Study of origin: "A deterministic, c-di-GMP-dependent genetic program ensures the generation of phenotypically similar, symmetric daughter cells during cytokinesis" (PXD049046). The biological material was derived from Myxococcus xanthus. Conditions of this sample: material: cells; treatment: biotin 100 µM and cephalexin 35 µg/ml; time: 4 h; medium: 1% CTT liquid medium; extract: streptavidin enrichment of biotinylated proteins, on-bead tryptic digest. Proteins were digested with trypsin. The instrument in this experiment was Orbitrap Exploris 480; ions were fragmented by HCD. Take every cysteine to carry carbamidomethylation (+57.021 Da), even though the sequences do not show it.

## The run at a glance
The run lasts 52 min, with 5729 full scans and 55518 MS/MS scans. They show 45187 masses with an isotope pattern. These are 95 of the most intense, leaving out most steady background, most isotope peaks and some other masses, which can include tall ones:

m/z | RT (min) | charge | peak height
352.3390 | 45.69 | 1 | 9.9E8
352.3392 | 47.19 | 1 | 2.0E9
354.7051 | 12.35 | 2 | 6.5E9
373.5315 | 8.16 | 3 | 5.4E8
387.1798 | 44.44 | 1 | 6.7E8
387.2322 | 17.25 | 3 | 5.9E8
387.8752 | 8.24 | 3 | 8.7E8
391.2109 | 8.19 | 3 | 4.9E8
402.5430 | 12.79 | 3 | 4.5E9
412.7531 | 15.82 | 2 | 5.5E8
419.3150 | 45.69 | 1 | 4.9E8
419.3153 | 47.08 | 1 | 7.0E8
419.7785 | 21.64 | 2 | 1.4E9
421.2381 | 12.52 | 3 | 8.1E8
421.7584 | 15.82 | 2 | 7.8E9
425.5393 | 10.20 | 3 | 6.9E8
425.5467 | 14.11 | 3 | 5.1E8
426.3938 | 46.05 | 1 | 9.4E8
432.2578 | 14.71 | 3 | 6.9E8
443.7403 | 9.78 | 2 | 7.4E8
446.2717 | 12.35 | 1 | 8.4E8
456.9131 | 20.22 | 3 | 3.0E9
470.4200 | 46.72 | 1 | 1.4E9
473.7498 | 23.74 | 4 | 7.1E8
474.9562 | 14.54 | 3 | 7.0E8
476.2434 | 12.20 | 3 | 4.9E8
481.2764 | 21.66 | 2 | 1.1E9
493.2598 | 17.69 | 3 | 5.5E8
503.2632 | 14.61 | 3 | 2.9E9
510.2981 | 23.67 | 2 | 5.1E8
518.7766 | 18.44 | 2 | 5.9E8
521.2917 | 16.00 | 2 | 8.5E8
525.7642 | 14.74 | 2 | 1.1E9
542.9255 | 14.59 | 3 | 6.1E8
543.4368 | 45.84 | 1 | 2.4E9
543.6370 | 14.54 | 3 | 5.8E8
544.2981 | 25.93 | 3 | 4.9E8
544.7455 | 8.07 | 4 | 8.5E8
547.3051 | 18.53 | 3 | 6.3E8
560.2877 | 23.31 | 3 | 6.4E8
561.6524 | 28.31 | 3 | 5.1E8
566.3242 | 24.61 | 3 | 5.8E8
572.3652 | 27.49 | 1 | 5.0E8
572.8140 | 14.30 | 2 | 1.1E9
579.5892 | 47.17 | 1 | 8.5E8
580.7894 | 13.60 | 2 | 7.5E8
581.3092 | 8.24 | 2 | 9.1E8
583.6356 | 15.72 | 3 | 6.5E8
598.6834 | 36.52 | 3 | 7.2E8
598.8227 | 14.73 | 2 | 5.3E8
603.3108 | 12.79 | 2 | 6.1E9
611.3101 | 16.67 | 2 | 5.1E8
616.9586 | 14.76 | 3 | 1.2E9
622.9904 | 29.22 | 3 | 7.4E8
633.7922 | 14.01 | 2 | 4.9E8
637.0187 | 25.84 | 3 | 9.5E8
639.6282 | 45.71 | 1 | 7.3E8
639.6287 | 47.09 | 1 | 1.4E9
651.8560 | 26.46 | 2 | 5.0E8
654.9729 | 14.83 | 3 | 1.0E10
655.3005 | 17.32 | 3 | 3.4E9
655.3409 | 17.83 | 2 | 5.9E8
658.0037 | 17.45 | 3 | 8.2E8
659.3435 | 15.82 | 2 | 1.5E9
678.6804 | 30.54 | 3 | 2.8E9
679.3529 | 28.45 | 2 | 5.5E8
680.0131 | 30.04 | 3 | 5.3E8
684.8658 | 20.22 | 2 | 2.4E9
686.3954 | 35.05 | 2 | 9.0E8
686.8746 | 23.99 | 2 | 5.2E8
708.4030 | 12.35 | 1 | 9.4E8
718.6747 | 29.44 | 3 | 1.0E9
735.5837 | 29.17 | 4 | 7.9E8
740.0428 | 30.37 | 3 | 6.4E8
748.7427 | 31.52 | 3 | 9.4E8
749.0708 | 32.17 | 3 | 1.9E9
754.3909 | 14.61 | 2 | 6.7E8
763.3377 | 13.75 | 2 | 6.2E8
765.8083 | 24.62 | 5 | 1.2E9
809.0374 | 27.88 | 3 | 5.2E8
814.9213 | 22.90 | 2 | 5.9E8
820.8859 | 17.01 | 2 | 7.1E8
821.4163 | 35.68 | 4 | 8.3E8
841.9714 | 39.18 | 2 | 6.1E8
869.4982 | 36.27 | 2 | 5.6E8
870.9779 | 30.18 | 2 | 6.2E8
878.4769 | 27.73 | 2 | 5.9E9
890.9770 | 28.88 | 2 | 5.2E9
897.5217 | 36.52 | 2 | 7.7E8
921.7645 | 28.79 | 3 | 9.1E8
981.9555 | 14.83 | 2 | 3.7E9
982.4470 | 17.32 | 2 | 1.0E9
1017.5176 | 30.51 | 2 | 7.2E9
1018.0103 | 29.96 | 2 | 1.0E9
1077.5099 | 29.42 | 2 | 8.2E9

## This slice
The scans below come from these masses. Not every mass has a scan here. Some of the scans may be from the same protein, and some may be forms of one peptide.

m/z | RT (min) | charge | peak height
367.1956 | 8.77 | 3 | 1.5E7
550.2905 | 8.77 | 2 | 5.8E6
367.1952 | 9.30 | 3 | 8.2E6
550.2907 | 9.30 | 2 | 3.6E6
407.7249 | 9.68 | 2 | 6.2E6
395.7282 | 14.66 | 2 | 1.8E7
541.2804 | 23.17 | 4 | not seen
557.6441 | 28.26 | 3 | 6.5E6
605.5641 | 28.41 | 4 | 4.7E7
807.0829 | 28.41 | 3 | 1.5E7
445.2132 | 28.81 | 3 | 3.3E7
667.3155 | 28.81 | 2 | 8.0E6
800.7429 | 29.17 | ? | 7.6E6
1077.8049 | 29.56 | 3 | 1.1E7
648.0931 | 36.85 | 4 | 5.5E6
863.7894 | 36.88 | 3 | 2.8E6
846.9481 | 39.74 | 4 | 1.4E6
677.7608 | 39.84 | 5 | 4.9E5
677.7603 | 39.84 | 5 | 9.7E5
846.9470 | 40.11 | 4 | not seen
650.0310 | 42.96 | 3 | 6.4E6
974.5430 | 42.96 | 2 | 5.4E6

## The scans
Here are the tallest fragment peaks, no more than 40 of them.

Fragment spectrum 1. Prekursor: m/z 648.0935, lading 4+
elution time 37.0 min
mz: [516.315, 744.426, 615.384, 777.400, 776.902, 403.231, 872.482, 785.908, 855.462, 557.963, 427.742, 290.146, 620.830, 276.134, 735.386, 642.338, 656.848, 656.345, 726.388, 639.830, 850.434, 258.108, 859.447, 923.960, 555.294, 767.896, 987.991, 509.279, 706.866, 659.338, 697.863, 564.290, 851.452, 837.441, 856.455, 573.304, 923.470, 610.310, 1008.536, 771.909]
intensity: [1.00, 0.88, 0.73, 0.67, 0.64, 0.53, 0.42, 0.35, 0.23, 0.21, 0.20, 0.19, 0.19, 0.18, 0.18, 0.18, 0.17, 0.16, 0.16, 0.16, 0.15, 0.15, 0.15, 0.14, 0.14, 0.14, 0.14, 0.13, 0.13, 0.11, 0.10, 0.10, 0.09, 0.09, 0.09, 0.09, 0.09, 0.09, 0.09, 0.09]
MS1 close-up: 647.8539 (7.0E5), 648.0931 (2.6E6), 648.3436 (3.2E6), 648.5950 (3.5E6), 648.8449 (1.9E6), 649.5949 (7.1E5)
Match: RPEATSKVEELATGTFQEVILDR
How sure: almost certain, 99%
From: oxoglutarate dehydrogenase (succinyl-transferring) (sucA, Q1CZK3)
Peak identities: 516.32 = y4; 744.43 = y6; 615.38 = y5; 777.40 = b15-NH3++; 776.90 = b15-H2O++; 403.23 = y3; 872.48 = y7; 785.91 = b15++; 855.46 = y7-NH3; 427.74 = y7-H2O++; 290.15 = y2; 620.83 = b11++; 276.13 = internal FQ; 735.39 = b14++; 656.85 = b12++ iso1; 656.35 = b12++; 726.39 = b14-H2O++; 639.83 = y11++; 850.43 = b16-H2O++; 258.11 = internal QE; 859.45 = b16++; 555.29 = b5; 987.99 = b18++; 706.87 = b13++; 697.86 = b13-H2O++; 564.29 = b10++; 573.30 = b16+++; 923.47 = b17++

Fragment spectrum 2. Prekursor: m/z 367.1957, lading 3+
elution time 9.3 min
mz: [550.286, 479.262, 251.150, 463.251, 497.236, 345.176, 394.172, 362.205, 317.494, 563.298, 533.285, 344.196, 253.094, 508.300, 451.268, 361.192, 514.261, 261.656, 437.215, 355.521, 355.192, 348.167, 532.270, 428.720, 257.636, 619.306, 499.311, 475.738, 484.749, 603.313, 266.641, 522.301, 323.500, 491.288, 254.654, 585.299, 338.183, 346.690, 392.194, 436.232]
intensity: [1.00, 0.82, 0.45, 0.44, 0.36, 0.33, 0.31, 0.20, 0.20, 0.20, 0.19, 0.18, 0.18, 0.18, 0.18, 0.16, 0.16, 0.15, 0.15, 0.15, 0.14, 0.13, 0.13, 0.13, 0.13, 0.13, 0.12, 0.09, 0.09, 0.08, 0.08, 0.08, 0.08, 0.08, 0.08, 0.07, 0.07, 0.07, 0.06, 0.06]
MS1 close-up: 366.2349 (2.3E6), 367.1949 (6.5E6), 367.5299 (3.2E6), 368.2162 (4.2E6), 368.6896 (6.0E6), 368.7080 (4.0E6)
Match: LHDLASTQSK
How sure: almost certain, 99%
From: oxoglutarate dehydrogenase (succinyl-transferring) (sucA, Q1CZK3)
Peak identities: 550.29 = y5; 479.26 = b4; 251.15 = b2; 463.25 = y4; 345.18 = y3-NH3; 362.21 = y3; 344.20 = y3-H2O; 253.09 = internal HD; 451.27 = a4; 361.19 = precursor-H2O+++; 437.22 = internal HDLA; 348.17 = b3-H2O; 532.27 = y5-H2O; 484.75 = y9-H2O++; 603.31 = y6-H2O; 266.64 = y5-H2O++; 338.18 = a3

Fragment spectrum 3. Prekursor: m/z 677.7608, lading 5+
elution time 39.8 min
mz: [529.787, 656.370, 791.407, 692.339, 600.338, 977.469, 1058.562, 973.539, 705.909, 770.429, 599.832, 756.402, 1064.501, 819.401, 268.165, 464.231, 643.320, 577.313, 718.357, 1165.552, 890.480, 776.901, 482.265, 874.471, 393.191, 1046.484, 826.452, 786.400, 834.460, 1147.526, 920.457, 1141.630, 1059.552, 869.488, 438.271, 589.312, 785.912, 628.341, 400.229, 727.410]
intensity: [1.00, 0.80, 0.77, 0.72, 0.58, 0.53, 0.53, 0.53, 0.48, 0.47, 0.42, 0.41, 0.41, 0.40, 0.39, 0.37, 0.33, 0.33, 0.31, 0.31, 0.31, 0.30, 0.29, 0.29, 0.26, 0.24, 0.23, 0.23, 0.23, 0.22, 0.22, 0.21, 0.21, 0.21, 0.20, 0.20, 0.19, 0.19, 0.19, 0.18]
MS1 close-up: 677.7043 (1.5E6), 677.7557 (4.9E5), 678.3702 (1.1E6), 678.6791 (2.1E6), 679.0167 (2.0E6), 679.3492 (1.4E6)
Match: RPEATSKVEELATGTFQEVILDRVDPAGVTR
How sure: highly likely, 90%
From: oxoglutarate dehydrogenase (succinyl-transferring) (sucA, Q1CZK3)
Peak identities: 656.37 = y12++; 600.34 = y6; 705.91 = y13++; 770.43 = b7; 599.83 = y11++; 776.90 = b15-H2O++; 834.46 = y15++; 869.49 = b8; 785.91 = b15++; 400.23 = y11+++
Likely co-fragmented peptide: VLLQDFTGVPAVVDLAAM(ox)R/3 at m/z 677.70, with 393.19 = y3; 464.23 = y4; 577.31 = y5; 692.34 = y6; 791.41 = y7; 874.47 = b8; 890.48 = y8; 973.54 = b9; 1141.63 = b11

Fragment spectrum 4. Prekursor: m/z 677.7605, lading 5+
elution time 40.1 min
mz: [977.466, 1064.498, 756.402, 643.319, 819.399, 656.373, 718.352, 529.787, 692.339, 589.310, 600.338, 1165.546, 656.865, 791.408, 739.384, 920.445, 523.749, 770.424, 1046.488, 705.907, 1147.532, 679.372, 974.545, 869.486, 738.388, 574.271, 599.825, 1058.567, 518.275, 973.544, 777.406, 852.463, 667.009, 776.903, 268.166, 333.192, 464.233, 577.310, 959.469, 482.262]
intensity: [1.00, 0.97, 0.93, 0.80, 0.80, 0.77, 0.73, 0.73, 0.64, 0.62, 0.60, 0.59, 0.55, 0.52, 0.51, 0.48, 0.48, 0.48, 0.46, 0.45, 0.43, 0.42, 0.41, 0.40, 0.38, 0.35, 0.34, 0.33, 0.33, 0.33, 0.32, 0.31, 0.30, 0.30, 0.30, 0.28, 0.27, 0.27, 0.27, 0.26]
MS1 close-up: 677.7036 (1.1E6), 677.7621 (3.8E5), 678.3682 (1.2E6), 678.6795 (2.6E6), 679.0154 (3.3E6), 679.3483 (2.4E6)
Same precursor as scan 3 and at about the same time. The peaks in common include that scan's b7, b8, y6, y11++, y12++ and y13++.
Match: RPEATSKVEELATGTFQEVILDRVDPAGVTR
How sure: about even, 60%
From: oxoglutarate dehydrogenase (succinyl-transferring) (sucA, Q1CZK3), if the peptide is right
Peak identities: 656.37 = y12++; 600.34 = y6; 770.42 = b7; 705.91 = y13++; 869.49 = b8; 599.83 = y11++; 777.41 = b15-NH3++; 852.46 = b8-NH3; 776.90 = b15-H2O++
Likely co-fragmented peptide: INTQWLLTSGTTEANAWK/3 at m/z 678.68, with 333.19 = y2; 518.28 = y4; 589.31 = y5; 643.32 = b5; 718.35 = y6; 756.40 = b6; 819.40 = y7; 920.45 = y8; 977.47 = y9; 1064.50 = y10; 1165.55 = y11

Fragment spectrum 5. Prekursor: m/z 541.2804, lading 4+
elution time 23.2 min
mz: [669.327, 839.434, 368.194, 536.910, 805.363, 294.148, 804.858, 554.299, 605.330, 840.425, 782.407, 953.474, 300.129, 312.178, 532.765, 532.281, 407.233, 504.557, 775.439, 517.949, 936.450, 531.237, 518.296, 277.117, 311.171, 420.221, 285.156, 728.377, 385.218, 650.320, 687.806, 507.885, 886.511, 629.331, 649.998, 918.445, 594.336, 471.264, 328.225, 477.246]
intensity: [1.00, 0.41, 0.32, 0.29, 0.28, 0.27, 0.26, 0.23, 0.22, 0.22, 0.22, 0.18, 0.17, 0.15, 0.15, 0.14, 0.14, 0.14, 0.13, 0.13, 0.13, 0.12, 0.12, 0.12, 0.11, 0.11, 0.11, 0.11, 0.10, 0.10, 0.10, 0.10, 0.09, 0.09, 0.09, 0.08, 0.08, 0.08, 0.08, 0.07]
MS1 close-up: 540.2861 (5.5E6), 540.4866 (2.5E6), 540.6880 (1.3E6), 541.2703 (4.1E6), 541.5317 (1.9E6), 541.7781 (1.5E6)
Match: LTLLLPHGYEGQGPEHSSAR
How sure: more likely than not, 65%
From: oxoglutarate dehydrogenase (succinyl-transferring) (sucA, Q1CZK3), if the peptide is right
Peak identities: 536.91 = y15+++; 805.36 = y15++ iso1; 804.86 = y15++; 504.56 = y14+++; 420.22 = y4; 687.81 = y13++; 650.00 = y18+++; 328.23 = b3

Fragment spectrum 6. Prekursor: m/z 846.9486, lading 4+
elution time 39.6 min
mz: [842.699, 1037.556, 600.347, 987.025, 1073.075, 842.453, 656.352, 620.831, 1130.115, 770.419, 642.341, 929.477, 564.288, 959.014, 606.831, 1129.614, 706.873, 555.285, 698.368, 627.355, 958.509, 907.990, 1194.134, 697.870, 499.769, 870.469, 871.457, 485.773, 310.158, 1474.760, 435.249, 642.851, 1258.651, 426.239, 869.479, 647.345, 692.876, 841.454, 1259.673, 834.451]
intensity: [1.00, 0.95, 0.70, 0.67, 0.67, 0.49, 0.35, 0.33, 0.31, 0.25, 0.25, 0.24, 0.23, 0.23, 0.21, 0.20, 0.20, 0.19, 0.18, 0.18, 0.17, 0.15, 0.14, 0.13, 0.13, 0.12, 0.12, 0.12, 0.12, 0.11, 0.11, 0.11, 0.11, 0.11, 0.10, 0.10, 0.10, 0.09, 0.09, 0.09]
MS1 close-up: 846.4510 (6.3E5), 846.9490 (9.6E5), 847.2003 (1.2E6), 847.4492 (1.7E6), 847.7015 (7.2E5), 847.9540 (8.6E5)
The same neutral mass as scan 3, at another charge and at about the same time. Shared peaks include scan 3's b7, b8, y6 and y15++.
Match: RPEATSKVEELATGTFQEVILDRVDPAGVTR
How sure: highly likely, 90%
From: oxoglutarate dehydrogenase (succinyl-transferring) (sucA, Q1CZK3)
Peak identities: 842.70 = precursor-NH3++++; 1037.56 = y19++; 600.35 = y6; 987.03 = y18++; 1073.08 = y20++; 842.45 = precursor-H2O++++; 656.35 = b12++; 620.83 = b11++; 1130.12 = y21++ iso1; 770.42 = b7; 564.29 = b10++; 959.01 = y17++ iso1; 1129.61 = y21++; 706.87 = b13++; 555.29 = b5; 698.37 = b13-NH3++; 958.51 = y17++; 907.99 = y16++; 1194.13 = y22++; 697.87 = b13-H2O++; 499.77 = b9++; 485.77 = y9++; 435.25 = b8++; 1258.65 = y23++; 426.24 = b8-H2O++; 869.48 = b8; 647.35 = b12-H2O++; 834.45 = y15++

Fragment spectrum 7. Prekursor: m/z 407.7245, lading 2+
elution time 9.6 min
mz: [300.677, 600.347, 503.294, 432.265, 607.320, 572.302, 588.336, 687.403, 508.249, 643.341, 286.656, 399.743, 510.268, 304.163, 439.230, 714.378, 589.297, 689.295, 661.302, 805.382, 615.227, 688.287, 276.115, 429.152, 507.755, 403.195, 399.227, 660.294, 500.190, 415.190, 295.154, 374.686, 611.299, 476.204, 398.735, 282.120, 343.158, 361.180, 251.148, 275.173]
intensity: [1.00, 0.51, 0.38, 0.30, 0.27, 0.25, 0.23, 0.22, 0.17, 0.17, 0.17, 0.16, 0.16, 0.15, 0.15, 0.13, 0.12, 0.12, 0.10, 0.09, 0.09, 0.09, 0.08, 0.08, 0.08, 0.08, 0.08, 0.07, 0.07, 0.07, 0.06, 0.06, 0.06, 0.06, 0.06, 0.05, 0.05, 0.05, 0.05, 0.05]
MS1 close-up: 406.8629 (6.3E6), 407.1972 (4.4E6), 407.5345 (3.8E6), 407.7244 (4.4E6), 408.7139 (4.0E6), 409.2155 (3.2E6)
Match: VDPAGVTR
How sure: highly likely, 85%
From: oxoglutarate dehydrogenase (succinyl-transferring) (sucA, Q1CZK3)
Peak identities: 300.68 = y6++; 600.35 = y6; 503.29 = y5
Likely co-fragmented peptide: GHSM(ox)ADPATYR/3 at m/z 407.85, with 282.12 = b3; 429.15 = b4; 439.23 = y3; 500.19 = b5; 510.27 = y4; 607.32 = y5

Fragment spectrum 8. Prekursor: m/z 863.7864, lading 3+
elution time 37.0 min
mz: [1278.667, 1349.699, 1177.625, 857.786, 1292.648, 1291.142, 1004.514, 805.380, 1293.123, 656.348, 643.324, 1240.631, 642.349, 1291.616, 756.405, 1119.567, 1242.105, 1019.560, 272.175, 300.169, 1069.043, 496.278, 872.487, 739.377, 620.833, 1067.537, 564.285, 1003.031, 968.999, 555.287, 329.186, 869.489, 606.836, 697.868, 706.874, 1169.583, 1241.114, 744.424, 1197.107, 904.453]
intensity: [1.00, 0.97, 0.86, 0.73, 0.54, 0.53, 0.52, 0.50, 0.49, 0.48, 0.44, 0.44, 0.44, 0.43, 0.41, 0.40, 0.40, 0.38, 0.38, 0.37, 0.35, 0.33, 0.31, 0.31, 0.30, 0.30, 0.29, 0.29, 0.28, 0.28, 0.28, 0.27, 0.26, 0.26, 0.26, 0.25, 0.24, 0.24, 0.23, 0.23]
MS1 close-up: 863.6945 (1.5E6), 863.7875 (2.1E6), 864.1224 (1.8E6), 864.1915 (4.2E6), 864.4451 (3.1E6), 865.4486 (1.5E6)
Same neutral mass as scan 1, in a different charge state and at about the same time. The peaks in common include that scan's b5, b10++, b11++, b12++, b13++, y6 and y7.
Match: RPEATSKVEELATGTFQEVILDR
How sure: highly likely, 90%
From: oxoglutarate dehydrogenase (succinyl-transferring) (sucA, Q1CZK3)
Peak identities: 1278.67 = y11; 1349.70 = y12; 1177.63 = y10; 857.79 = precursor-H2O+++; 656.35 = b12++; 1240.63 = b11; 1019.56 = y8; 872.49 = y7; 620.83 = b11++; 564.29 = b10++; 555.29 = b5; 869.49 = b8; 697.87 = b13-H2O++; 706.87 = b13++; 744.42 = y6

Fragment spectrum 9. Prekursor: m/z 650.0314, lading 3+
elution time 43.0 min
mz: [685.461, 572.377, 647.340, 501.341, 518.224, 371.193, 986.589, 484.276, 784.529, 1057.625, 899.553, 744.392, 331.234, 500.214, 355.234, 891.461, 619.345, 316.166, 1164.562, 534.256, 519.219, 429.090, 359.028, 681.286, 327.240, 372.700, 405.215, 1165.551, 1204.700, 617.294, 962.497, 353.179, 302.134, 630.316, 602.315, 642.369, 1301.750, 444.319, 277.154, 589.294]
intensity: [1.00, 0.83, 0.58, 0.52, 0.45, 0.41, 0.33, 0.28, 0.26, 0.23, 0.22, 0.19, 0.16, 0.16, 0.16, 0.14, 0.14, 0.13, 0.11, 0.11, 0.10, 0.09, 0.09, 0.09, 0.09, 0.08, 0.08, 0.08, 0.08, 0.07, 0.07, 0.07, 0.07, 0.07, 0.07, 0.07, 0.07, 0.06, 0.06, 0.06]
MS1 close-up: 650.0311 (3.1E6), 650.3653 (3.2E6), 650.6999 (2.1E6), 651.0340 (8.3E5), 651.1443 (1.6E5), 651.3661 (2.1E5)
Match: LEQLYPFASDVLAGLIAK
How sure: almost certain, 99%
From: oxoglutarate dehydrogenase (succinyl-transferring) (sucA, Q1CZK3)
Peak identities: 685.46 = y7; 572.38 = y6; 647.34 = b5; 501.34 = y5; 518.22 = internal PFASD; 371.19 = b3; 986.59 = y10; 484.28 = b4; 784.53 = y8; 1057.63 = y11; 899.55 = y9; 744.39 = b6; 331.23 = y3; 355.23 = internal LAGL; 891.46 = b7; 619.35 = a5; 316.17 = internal PFA; 1164.56 = b10; 534.26 = internal EQLY; 405.22 = internal QLY; 1204.70 = y12; 617.29 = internal PFASDV; 962.50 = b8; 353.18 = b3-H2O; 302.13 = internal SDV; 630.32 = b5-NH3; 642.37 = y13-H2O++; 1301.75 = y13; 444.32 = y4; 277.15 = internal LY

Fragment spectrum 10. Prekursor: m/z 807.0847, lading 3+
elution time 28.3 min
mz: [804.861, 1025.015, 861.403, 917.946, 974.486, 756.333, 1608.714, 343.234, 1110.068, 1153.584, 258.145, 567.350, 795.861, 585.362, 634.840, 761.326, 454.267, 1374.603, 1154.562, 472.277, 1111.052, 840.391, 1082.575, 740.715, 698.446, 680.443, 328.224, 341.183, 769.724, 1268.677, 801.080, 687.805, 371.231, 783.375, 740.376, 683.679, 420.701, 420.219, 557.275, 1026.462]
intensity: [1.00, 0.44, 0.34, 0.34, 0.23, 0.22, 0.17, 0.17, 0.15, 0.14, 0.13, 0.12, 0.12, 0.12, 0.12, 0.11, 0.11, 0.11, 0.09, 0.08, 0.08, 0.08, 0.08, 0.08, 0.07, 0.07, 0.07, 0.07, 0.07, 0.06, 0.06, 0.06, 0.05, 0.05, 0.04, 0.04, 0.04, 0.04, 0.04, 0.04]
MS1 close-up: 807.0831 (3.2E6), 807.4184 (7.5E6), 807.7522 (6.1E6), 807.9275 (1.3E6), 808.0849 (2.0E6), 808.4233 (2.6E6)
Match: LSGLTLLLPHGYEGQGPEHSSAR
How sure: almost certain, 99%
From: oxoglutarate dehydrogenase (succinyl-transferring) (sucA, Q1CZK3)
Peak identities: 804.86 = y15++; 1025.02 = y19++; 861.40 = y16++; 917.95 = y17++; 974.49 = y18++; 756.33 = y14++; 1608.71 = y15; 343.23 = a4; 1110.07 = y21++; 1153.58 = y22++; 258.15 = b3; 567.35 = b6-H2O; 795.86 = y15-H2O++; 585.36 = b6; 454.27 = b5-H2O; 1374.60 = y13; 472.28 = b5; 840.39 = y8; 740.72 = y21+++ iso1; 698.45 = b7; 328.22 = internal LTL; 801.08 = precursor-H2O+++; 687.81 = y13++; 371.23 = b4; 783.38 = y7; 740.38 = y21+++; 420.70 = y8++; 420.22 = y4; 557.28 = y5

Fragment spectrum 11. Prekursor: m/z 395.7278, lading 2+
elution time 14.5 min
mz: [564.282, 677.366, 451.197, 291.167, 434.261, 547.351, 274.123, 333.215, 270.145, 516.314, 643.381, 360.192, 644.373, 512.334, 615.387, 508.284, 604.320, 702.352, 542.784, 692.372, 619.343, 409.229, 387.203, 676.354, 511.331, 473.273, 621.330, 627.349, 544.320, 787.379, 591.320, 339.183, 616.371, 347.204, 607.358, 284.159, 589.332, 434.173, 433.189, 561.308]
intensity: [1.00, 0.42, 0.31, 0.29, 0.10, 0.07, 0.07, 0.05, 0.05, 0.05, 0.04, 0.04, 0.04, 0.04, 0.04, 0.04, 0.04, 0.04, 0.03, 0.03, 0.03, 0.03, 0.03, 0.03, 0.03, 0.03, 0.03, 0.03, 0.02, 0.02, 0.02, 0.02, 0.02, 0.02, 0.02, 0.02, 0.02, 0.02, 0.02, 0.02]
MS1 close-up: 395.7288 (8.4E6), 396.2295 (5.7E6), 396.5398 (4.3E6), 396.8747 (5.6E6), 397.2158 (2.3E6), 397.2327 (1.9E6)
Match: LLLCSGK
How sure: highly likely, 95%
From: oxoglutarate dehydrogenase (succinyl-transferring) (sucA, Q1CZK3)
Peak identities: 564.28 = y5; 677.37 = y6; 451.20 = y4; 291.17 = y3; 274.12 = internal LC; 387.20 = internal LLC; 339.18 = y6++; 434.17 = y4-NH3; 433.19 = y4-H2O

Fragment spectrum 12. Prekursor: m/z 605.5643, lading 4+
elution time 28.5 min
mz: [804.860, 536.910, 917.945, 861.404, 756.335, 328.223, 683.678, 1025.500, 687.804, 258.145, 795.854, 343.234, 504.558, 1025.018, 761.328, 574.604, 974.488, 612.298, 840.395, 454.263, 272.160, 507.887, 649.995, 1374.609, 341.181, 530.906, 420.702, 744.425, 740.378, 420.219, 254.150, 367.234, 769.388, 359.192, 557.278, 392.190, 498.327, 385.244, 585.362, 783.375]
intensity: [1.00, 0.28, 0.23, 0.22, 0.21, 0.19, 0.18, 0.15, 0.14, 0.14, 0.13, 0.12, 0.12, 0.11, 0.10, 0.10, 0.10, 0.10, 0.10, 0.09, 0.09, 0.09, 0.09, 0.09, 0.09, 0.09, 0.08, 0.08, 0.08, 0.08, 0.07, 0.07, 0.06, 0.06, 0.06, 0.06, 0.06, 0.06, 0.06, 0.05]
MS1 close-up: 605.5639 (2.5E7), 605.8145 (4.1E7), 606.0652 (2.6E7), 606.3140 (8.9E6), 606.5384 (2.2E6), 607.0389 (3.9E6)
The same neutral mass as scan 10, in a different charge state and at about the same time. Shared peaks include scan 10's y13++, y14++, y15++, y16++, y17++, y18++, y19++ and y21+++.
Match: LSGLTLLLPHGYEGQGPEHSSAR
How sure: almost certain, 99%
From: oxoglutarate dehydrogenase (succinyl-transferring) (sucA, Q1CZK3)
Peak identities: 804.86 = y15++; 536.91 = y15+++; 917.95 = y17++; 861.40 = y16++; 756.34 = y14++; 328.22 = internal LTL; 683.68 = y19+++; 687.80 = y13++; 258.15 = b3; 795.85 = y15-H2O++; 504.56 = y14+++; 1025.02 = y19++; 574.60 = y16+++; 974.49 = y18++; 612.30 = y17+++; 840.40 = y8; 454.26 = b5-H2O; 272.16 = internal GLT; 650.00 = y18+++; 1374.61 = y13; 420.70 = y8++; 740.38 = y21+++; 420.22 = y4; 254.15 = internal GLT-H2O; 769.39 = y22+++; 359.19 = internal SGLT; 557.28 = y5; 392.19 = y7++; 385.24 = internal GLTL; 585.36 = b6; 783.38 = y7

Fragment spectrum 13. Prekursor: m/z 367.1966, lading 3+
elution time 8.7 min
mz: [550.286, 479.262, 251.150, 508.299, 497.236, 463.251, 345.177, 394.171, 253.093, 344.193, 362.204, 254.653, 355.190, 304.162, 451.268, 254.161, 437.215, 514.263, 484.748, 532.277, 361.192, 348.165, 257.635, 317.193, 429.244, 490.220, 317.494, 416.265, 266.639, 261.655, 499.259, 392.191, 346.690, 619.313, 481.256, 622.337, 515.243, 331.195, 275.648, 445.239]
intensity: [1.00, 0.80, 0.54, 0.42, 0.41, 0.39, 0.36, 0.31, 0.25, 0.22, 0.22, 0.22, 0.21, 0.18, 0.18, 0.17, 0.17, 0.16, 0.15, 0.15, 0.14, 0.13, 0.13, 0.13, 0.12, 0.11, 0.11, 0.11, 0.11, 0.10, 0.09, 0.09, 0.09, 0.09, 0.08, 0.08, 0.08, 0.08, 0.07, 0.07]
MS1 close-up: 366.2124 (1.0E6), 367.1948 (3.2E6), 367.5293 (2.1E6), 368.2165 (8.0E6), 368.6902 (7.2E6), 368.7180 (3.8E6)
The same precursor as scan 2. The peaks in common include that scan's b2, b4, y3, y4 and y5.
Match: LHDLASTQSK
How sure: almost certain, 99%
From: oxoglutarate dehydrogenase (succinyl-transferring) (sucA, Q1CZK3)
Peak identities: 550.29 = y5; 479.26 = b4; 251.15 = b2; 463.25 = y4; 345.18 = y3-NH3; 253.09 = internal HD; 344.19 = y3-H2O; 362.20 = y3; 451.27 = a4; 437.22 = internal HDLA; 484.75 = y9-H2O++; 532.28 = y5-H2O; 361.19 = precursor-H2O+++; 348.17 = b3-H2O; 266.64 = y5-H2O++; 445.24 = y4-H2O

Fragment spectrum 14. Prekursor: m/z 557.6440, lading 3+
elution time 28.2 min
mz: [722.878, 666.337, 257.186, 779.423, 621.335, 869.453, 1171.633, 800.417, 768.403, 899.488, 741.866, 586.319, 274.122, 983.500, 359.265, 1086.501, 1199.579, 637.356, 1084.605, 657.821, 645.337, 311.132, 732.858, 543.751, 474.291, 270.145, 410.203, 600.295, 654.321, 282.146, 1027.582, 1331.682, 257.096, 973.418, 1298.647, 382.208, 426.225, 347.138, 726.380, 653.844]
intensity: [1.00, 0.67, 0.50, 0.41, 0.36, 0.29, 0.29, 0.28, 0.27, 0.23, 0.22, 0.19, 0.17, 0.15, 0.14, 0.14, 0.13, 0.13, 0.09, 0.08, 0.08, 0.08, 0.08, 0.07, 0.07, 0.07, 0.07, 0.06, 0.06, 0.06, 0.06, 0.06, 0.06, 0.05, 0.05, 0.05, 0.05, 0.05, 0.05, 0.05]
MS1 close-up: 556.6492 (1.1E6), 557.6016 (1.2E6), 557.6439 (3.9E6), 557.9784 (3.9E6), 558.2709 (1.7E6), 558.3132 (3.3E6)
Match: LLLCSGKVYYDLVK
How sure: almost certain, 99%
From: oxoglutarate dehydrogenase (succinyl-transferring) (sucA, Q1CZK3)
Peak identities: 722.88 = y12++; 666.34 = y11++; 779.42 = y13++; 1171.63 = y10; 800.42 = y6; 899.49 = y7; 586.32 = y10++; 274.12 = internal LC; 359.27 = y3; 637.36 = y5; 1084.61 = y9; 657.82 = y11-NH3++; 474.29 = y4; 1027.58 = y8
Likely co-fragmented peptide: MNTFGELFR/2 at m/z 557.77, with 347.14 = b3; 621.34 = y5; 768.40 = y6; 869.45 = y7; 983.50 = y8

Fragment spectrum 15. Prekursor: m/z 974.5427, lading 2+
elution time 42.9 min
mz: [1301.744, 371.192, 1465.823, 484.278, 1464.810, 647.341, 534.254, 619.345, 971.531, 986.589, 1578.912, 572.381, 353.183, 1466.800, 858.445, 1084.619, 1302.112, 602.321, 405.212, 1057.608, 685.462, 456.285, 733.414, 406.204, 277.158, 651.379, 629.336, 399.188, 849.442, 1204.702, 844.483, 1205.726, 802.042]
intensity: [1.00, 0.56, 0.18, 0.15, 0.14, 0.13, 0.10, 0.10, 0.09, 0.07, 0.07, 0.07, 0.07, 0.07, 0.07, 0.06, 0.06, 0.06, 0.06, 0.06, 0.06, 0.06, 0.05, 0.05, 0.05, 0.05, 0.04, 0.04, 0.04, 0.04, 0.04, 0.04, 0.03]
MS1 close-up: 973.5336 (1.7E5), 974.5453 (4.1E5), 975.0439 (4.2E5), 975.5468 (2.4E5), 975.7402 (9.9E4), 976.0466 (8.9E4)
Same neutral mass as scan 9, in a different charge state and at about the same time. Recurring here: scan 9's b3, b4, b5, y6, y7, y10, y12 and y13.
Match: LEQLYPFASDVLAGLIAK
How sure: highly likely, 90%
From: oxoglutarate dehydrogenase (succinyl-transferring) (sucA, Q1CZK3)
Peak identities: 1301.74 = y13; 371.19 = b3; 1465.82 = y14 iso1; 484.28 = b4; 1464.81 = y14; 647.34 = b5; 534.25 = internal EQLY; 619.35 = a5; 986.59 = y10; 572.38 = y6; 353.18 = b3-H2O; 405.21 = internal QLY; 685.46 = y7; 456.29 = a4; 651.38 = y13++; 629.34 = b5-H2O; 1204.70 = y12; 844.48 = y16-H2O++

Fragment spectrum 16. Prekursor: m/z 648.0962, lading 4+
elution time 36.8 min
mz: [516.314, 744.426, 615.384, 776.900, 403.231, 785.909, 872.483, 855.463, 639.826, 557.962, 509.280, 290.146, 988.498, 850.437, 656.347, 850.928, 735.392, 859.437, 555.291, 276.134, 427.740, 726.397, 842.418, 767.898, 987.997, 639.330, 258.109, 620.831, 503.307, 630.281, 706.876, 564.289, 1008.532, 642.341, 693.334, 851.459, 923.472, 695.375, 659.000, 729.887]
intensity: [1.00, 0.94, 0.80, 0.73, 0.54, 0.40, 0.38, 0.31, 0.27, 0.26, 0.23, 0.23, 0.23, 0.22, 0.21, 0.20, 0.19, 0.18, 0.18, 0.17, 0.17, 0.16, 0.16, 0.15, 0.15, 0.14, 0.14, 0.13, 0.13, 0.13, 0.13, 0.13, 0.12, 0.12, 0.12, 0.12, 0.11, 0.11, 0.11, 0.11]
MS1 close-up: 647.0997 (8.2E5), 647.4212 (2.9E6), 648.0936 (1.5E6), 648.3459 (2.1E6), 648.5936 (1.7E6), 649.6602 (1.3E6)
The same precursor as scan 1 and at about the same time. Recurring here: that scan's b17++, b18++, y2, y3, y4, y5, y6 and y7.
Match: RPEATSKVEELATGTFQEVILDR
How sure: almost certain, 99%
From: oxoglutarate dehydrogenase (succinyl-transferring) (sucA, Q1CZK3)
Peak identities: 516.31 = y4; 744.43 = y6; 615.38 = y5; 776.90 = b15-H2O++; 403.23 = y3; 785.91 = b15++; 872.48 = y7; 855.46 = y7-NH3; 290.15 = y2; 988.50 = b18++ iso1; 850.44 = b16-H2O++; 656.35 = b12++; 850.93 = b16-NH3++; 735.39 = b14++; 859.44 = b16++; 555.29 = b5; 276.13 = internal FQ; 427.74 = y7-H2O++; 988.00 = b18++; 258.11 = internal QE; 620.83 = b11++; 706.88 = b13++; 564.29 = b10++; 923.47 = b17++; 659.00 = b18+++

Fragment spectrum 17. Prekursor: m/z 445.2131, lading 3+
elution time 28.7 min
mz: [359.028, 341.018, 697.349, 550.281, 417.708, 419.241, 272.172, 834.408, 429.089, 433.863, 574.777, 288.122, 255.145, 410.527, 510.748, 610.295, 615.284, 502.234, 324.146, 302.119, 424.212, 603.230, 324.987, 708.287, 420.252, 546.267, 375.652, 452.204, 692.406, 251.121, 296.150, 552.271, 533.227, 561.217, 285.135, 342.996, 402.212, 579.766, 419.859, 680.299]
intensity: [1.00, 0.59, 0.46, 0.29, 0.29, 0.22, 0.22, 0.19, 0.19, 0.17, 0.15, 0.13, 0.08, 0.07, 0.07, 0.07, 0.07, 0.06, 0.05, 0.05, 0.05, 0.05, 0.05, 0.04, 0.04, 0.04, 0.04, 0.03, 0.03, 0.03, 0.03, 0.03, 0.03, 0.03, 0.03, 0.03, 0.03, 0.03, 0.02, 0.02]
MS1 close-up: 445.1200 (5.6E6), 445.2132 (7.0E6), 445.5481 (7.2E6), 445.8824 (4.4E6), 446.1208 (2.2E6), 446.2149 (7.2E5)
Match: NAGAWHFMFPR
How sure: almost certain, 99%
From: oxoglutarate dehydrogenase (succinyl-transferring) (sucA, Q1CZK3)
Peak identities: 697.35 = y5; 550.28 = y4; 417.71 = y6++; 419.24 = y3; 272.17 = y2; 834.41 = y6; 574.78 = y9++; 255.15 = y2-NH3; 510.75 = y7++; 610.30 = y10++; 502.23 = y7-NH3++; 324.15 = internal WH; 546.27 = y8++; 452.20 = internal GAWH; 296.15 = internal WH-CO; 285.14 = internal HF; 402.21 = y3-NH3

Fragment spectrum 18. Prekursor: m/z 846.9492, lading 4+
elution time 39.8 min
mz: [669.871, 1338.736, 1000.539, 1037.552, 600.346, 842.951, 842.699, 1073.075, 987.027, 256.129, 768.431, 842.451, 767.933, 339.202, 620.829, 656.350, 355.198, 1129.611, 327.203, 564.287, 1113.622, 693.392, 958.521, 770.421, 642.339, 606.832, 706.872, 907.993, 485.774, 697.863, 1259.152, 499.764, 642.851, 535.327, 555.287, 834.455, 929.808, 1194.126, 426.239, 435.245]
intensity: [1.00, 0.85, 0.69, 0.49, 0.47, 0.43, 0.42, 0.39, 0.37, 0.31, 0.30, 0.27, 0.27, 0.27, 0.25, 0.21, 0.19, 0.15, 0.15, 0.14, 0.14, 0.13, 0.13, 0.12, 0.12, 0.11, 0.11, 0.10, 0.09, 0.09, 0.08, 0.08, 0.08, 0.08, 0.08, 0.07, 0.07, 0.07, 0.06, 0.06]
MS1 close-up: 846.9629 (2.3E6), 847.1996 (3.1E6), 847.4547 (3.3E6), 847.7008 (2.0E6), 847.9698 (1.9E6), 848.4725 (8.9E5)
Same neutral mass as scan 3, at another charge and at about the same time. Recurring here: scan 3's b7, y6 and y15++.
Match: RPEATSKVEELATGTFQEVILDRVDPAGVTR
How sure: highly likely, 90%
From: oxoglutarate dehydrogenase (succinyl-transferring) (sucA, Q1CZK3)
Peak identities: 1037.55 = y19++; 600.35 = y6; 842.95 = precursor-NH3++++ iso1; 842.70 = precursor-NH3++++; 1073.08 = y20++; 987.03 = y18++; 842.45 = precursor-H2O++++; 620.83 = b11++; 656.35 = b12++; 1129.61 = y21++; 564.29 = b10++; 958.52 = y17++; 770.42 = b7; 706.87 = b13++; 907.99 = y16++; 485.77 = y9++; 697.86 = b13-H2O++; 499.76 = b9++; 555.29 = b5; 834.46 = y15++; 1194.13 = y22++; 426.24 = b8-H2O++; 435.25 = b8++

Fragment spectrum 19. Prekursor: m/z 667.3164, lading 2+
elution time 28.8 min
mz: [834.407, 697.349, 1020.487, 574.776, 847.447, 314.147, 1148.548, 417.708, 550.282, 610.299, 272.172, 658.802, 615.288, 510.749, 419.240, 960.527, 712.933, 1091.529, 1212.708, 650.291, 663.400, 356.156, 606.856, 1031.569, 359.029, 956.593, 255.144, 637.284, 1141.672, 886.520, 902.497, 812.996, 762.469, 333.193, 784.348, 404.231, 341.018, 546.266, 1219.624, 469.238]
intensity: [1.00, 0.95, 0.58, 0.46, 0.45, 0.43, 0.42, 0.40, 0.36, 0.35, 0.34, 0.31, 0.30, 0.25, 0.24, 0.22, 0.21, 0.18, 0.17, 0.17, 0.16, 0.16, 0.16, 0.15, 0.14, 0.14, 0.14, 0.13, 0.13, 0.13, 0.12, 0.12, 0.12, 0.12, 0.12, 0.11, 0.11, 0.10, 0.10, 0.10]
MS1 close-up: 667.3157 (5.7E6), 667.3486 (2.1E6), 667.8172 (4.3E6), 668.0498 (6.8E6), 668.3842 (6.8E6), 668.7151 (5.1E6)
The same neutral mass as scan 17, at another charge and at about the same time. Recurring here: scan 17's y4, y5, y6, y6++, y7++, y8++, y9++ and y10++.
Match: NAGAWHFMFPR
How sure: almost certain, 99%
From: oxoglutarate dehydrogenase (succinyl-transferring) (sucA, Q1CZK3)
Peak identities: 834.41 = y6; 697.35 = y5; 1020.49 = y7; 574.78 = y9++; 314.15 = b4; 1148.55 = y9; 417.71 = y6++; 550.28 = y4; 610.30 = y10++; 272.17 = y2; 658.80 = precursor-NH3++; 510.75 = y7++; 419.24 = y3; 1091.53 = y8; 255.14 = y2-NH3; 637.28 = b6; 784.35 = b7; 546.27 = y8++

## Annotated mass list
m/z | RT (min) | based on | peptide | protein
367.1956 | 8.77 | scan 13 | LHDLASTQSK | sucA
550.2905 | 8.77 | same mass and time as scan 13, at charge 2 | LHDLASTQSK | sucA
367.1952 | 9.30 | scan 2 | LHDLASTQSK | sucA
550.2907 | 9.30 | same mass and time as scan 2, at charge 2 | LHDLASTQSK | sucA
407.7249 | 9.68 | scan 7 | VDPAGVTR | sucA
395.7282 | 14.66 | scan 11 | LLLCSGK | sucA
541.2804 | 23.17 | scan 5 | LTLLLPHGYEGQGPEHSSAR (uncertain) | sucA, if the peptide is right
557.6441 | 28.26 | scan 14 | LLLCSGKVYYDLVK | sucA
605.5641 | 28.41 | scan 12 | LSGLTLLLPHGYEGQGPEHSSAR | sucA
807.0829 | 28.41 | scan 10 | LSGLTLLLPHGYEGQGPEHSSAR | sucA
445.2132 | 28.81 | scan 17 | NAGAWHFMFPR | sucA
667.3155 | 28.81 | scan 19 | NAGAWHFMFPR | sucA
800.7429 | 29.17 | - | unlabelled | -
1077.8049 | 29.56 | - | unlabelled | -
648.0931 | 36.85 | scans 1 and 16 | RPEATSKVEELATGTFQEVILDR | sucA
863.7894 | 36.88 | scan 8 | RPEATSKVEELATGTFQEVILDR | sucA
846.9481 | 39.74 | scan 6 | RPEATSKVEELATGTFQEVILDRVDPAGVTR | sucA
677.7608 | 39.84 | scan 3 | RPEATSKVEELATGTFQEVILDRVDPAGVTR | sucA
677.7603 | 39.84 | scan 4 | RPEATSKVEELATGTFQEVILDRVDPAGVTR (uncertain) | sucA, if the peptide is right
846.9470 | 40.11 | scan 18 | RPEATSKVEELATGTFQEVILDRVDPAGVTR | sucA
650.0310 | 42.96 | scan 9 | LEQLYPFASDVLAGLIAK | sucA
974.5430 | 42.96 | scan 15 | LEQLYPFASDVLAGLIAK | sucA

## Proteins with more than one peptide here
- Scans 1, 2, 3, 6, 7, 8, 9, 10, 11, 12, 13, 14, 15, 16, 17, 18 and 19: 9 peptides of oxoglutarate dehydrogenase (succinyl-transferring) (sucA, Q1CZK3). These scans cover residues 734-756, 807-851, 866-883 and 899-919 of its 963 residues. Scans 4 and 5 may belong here too.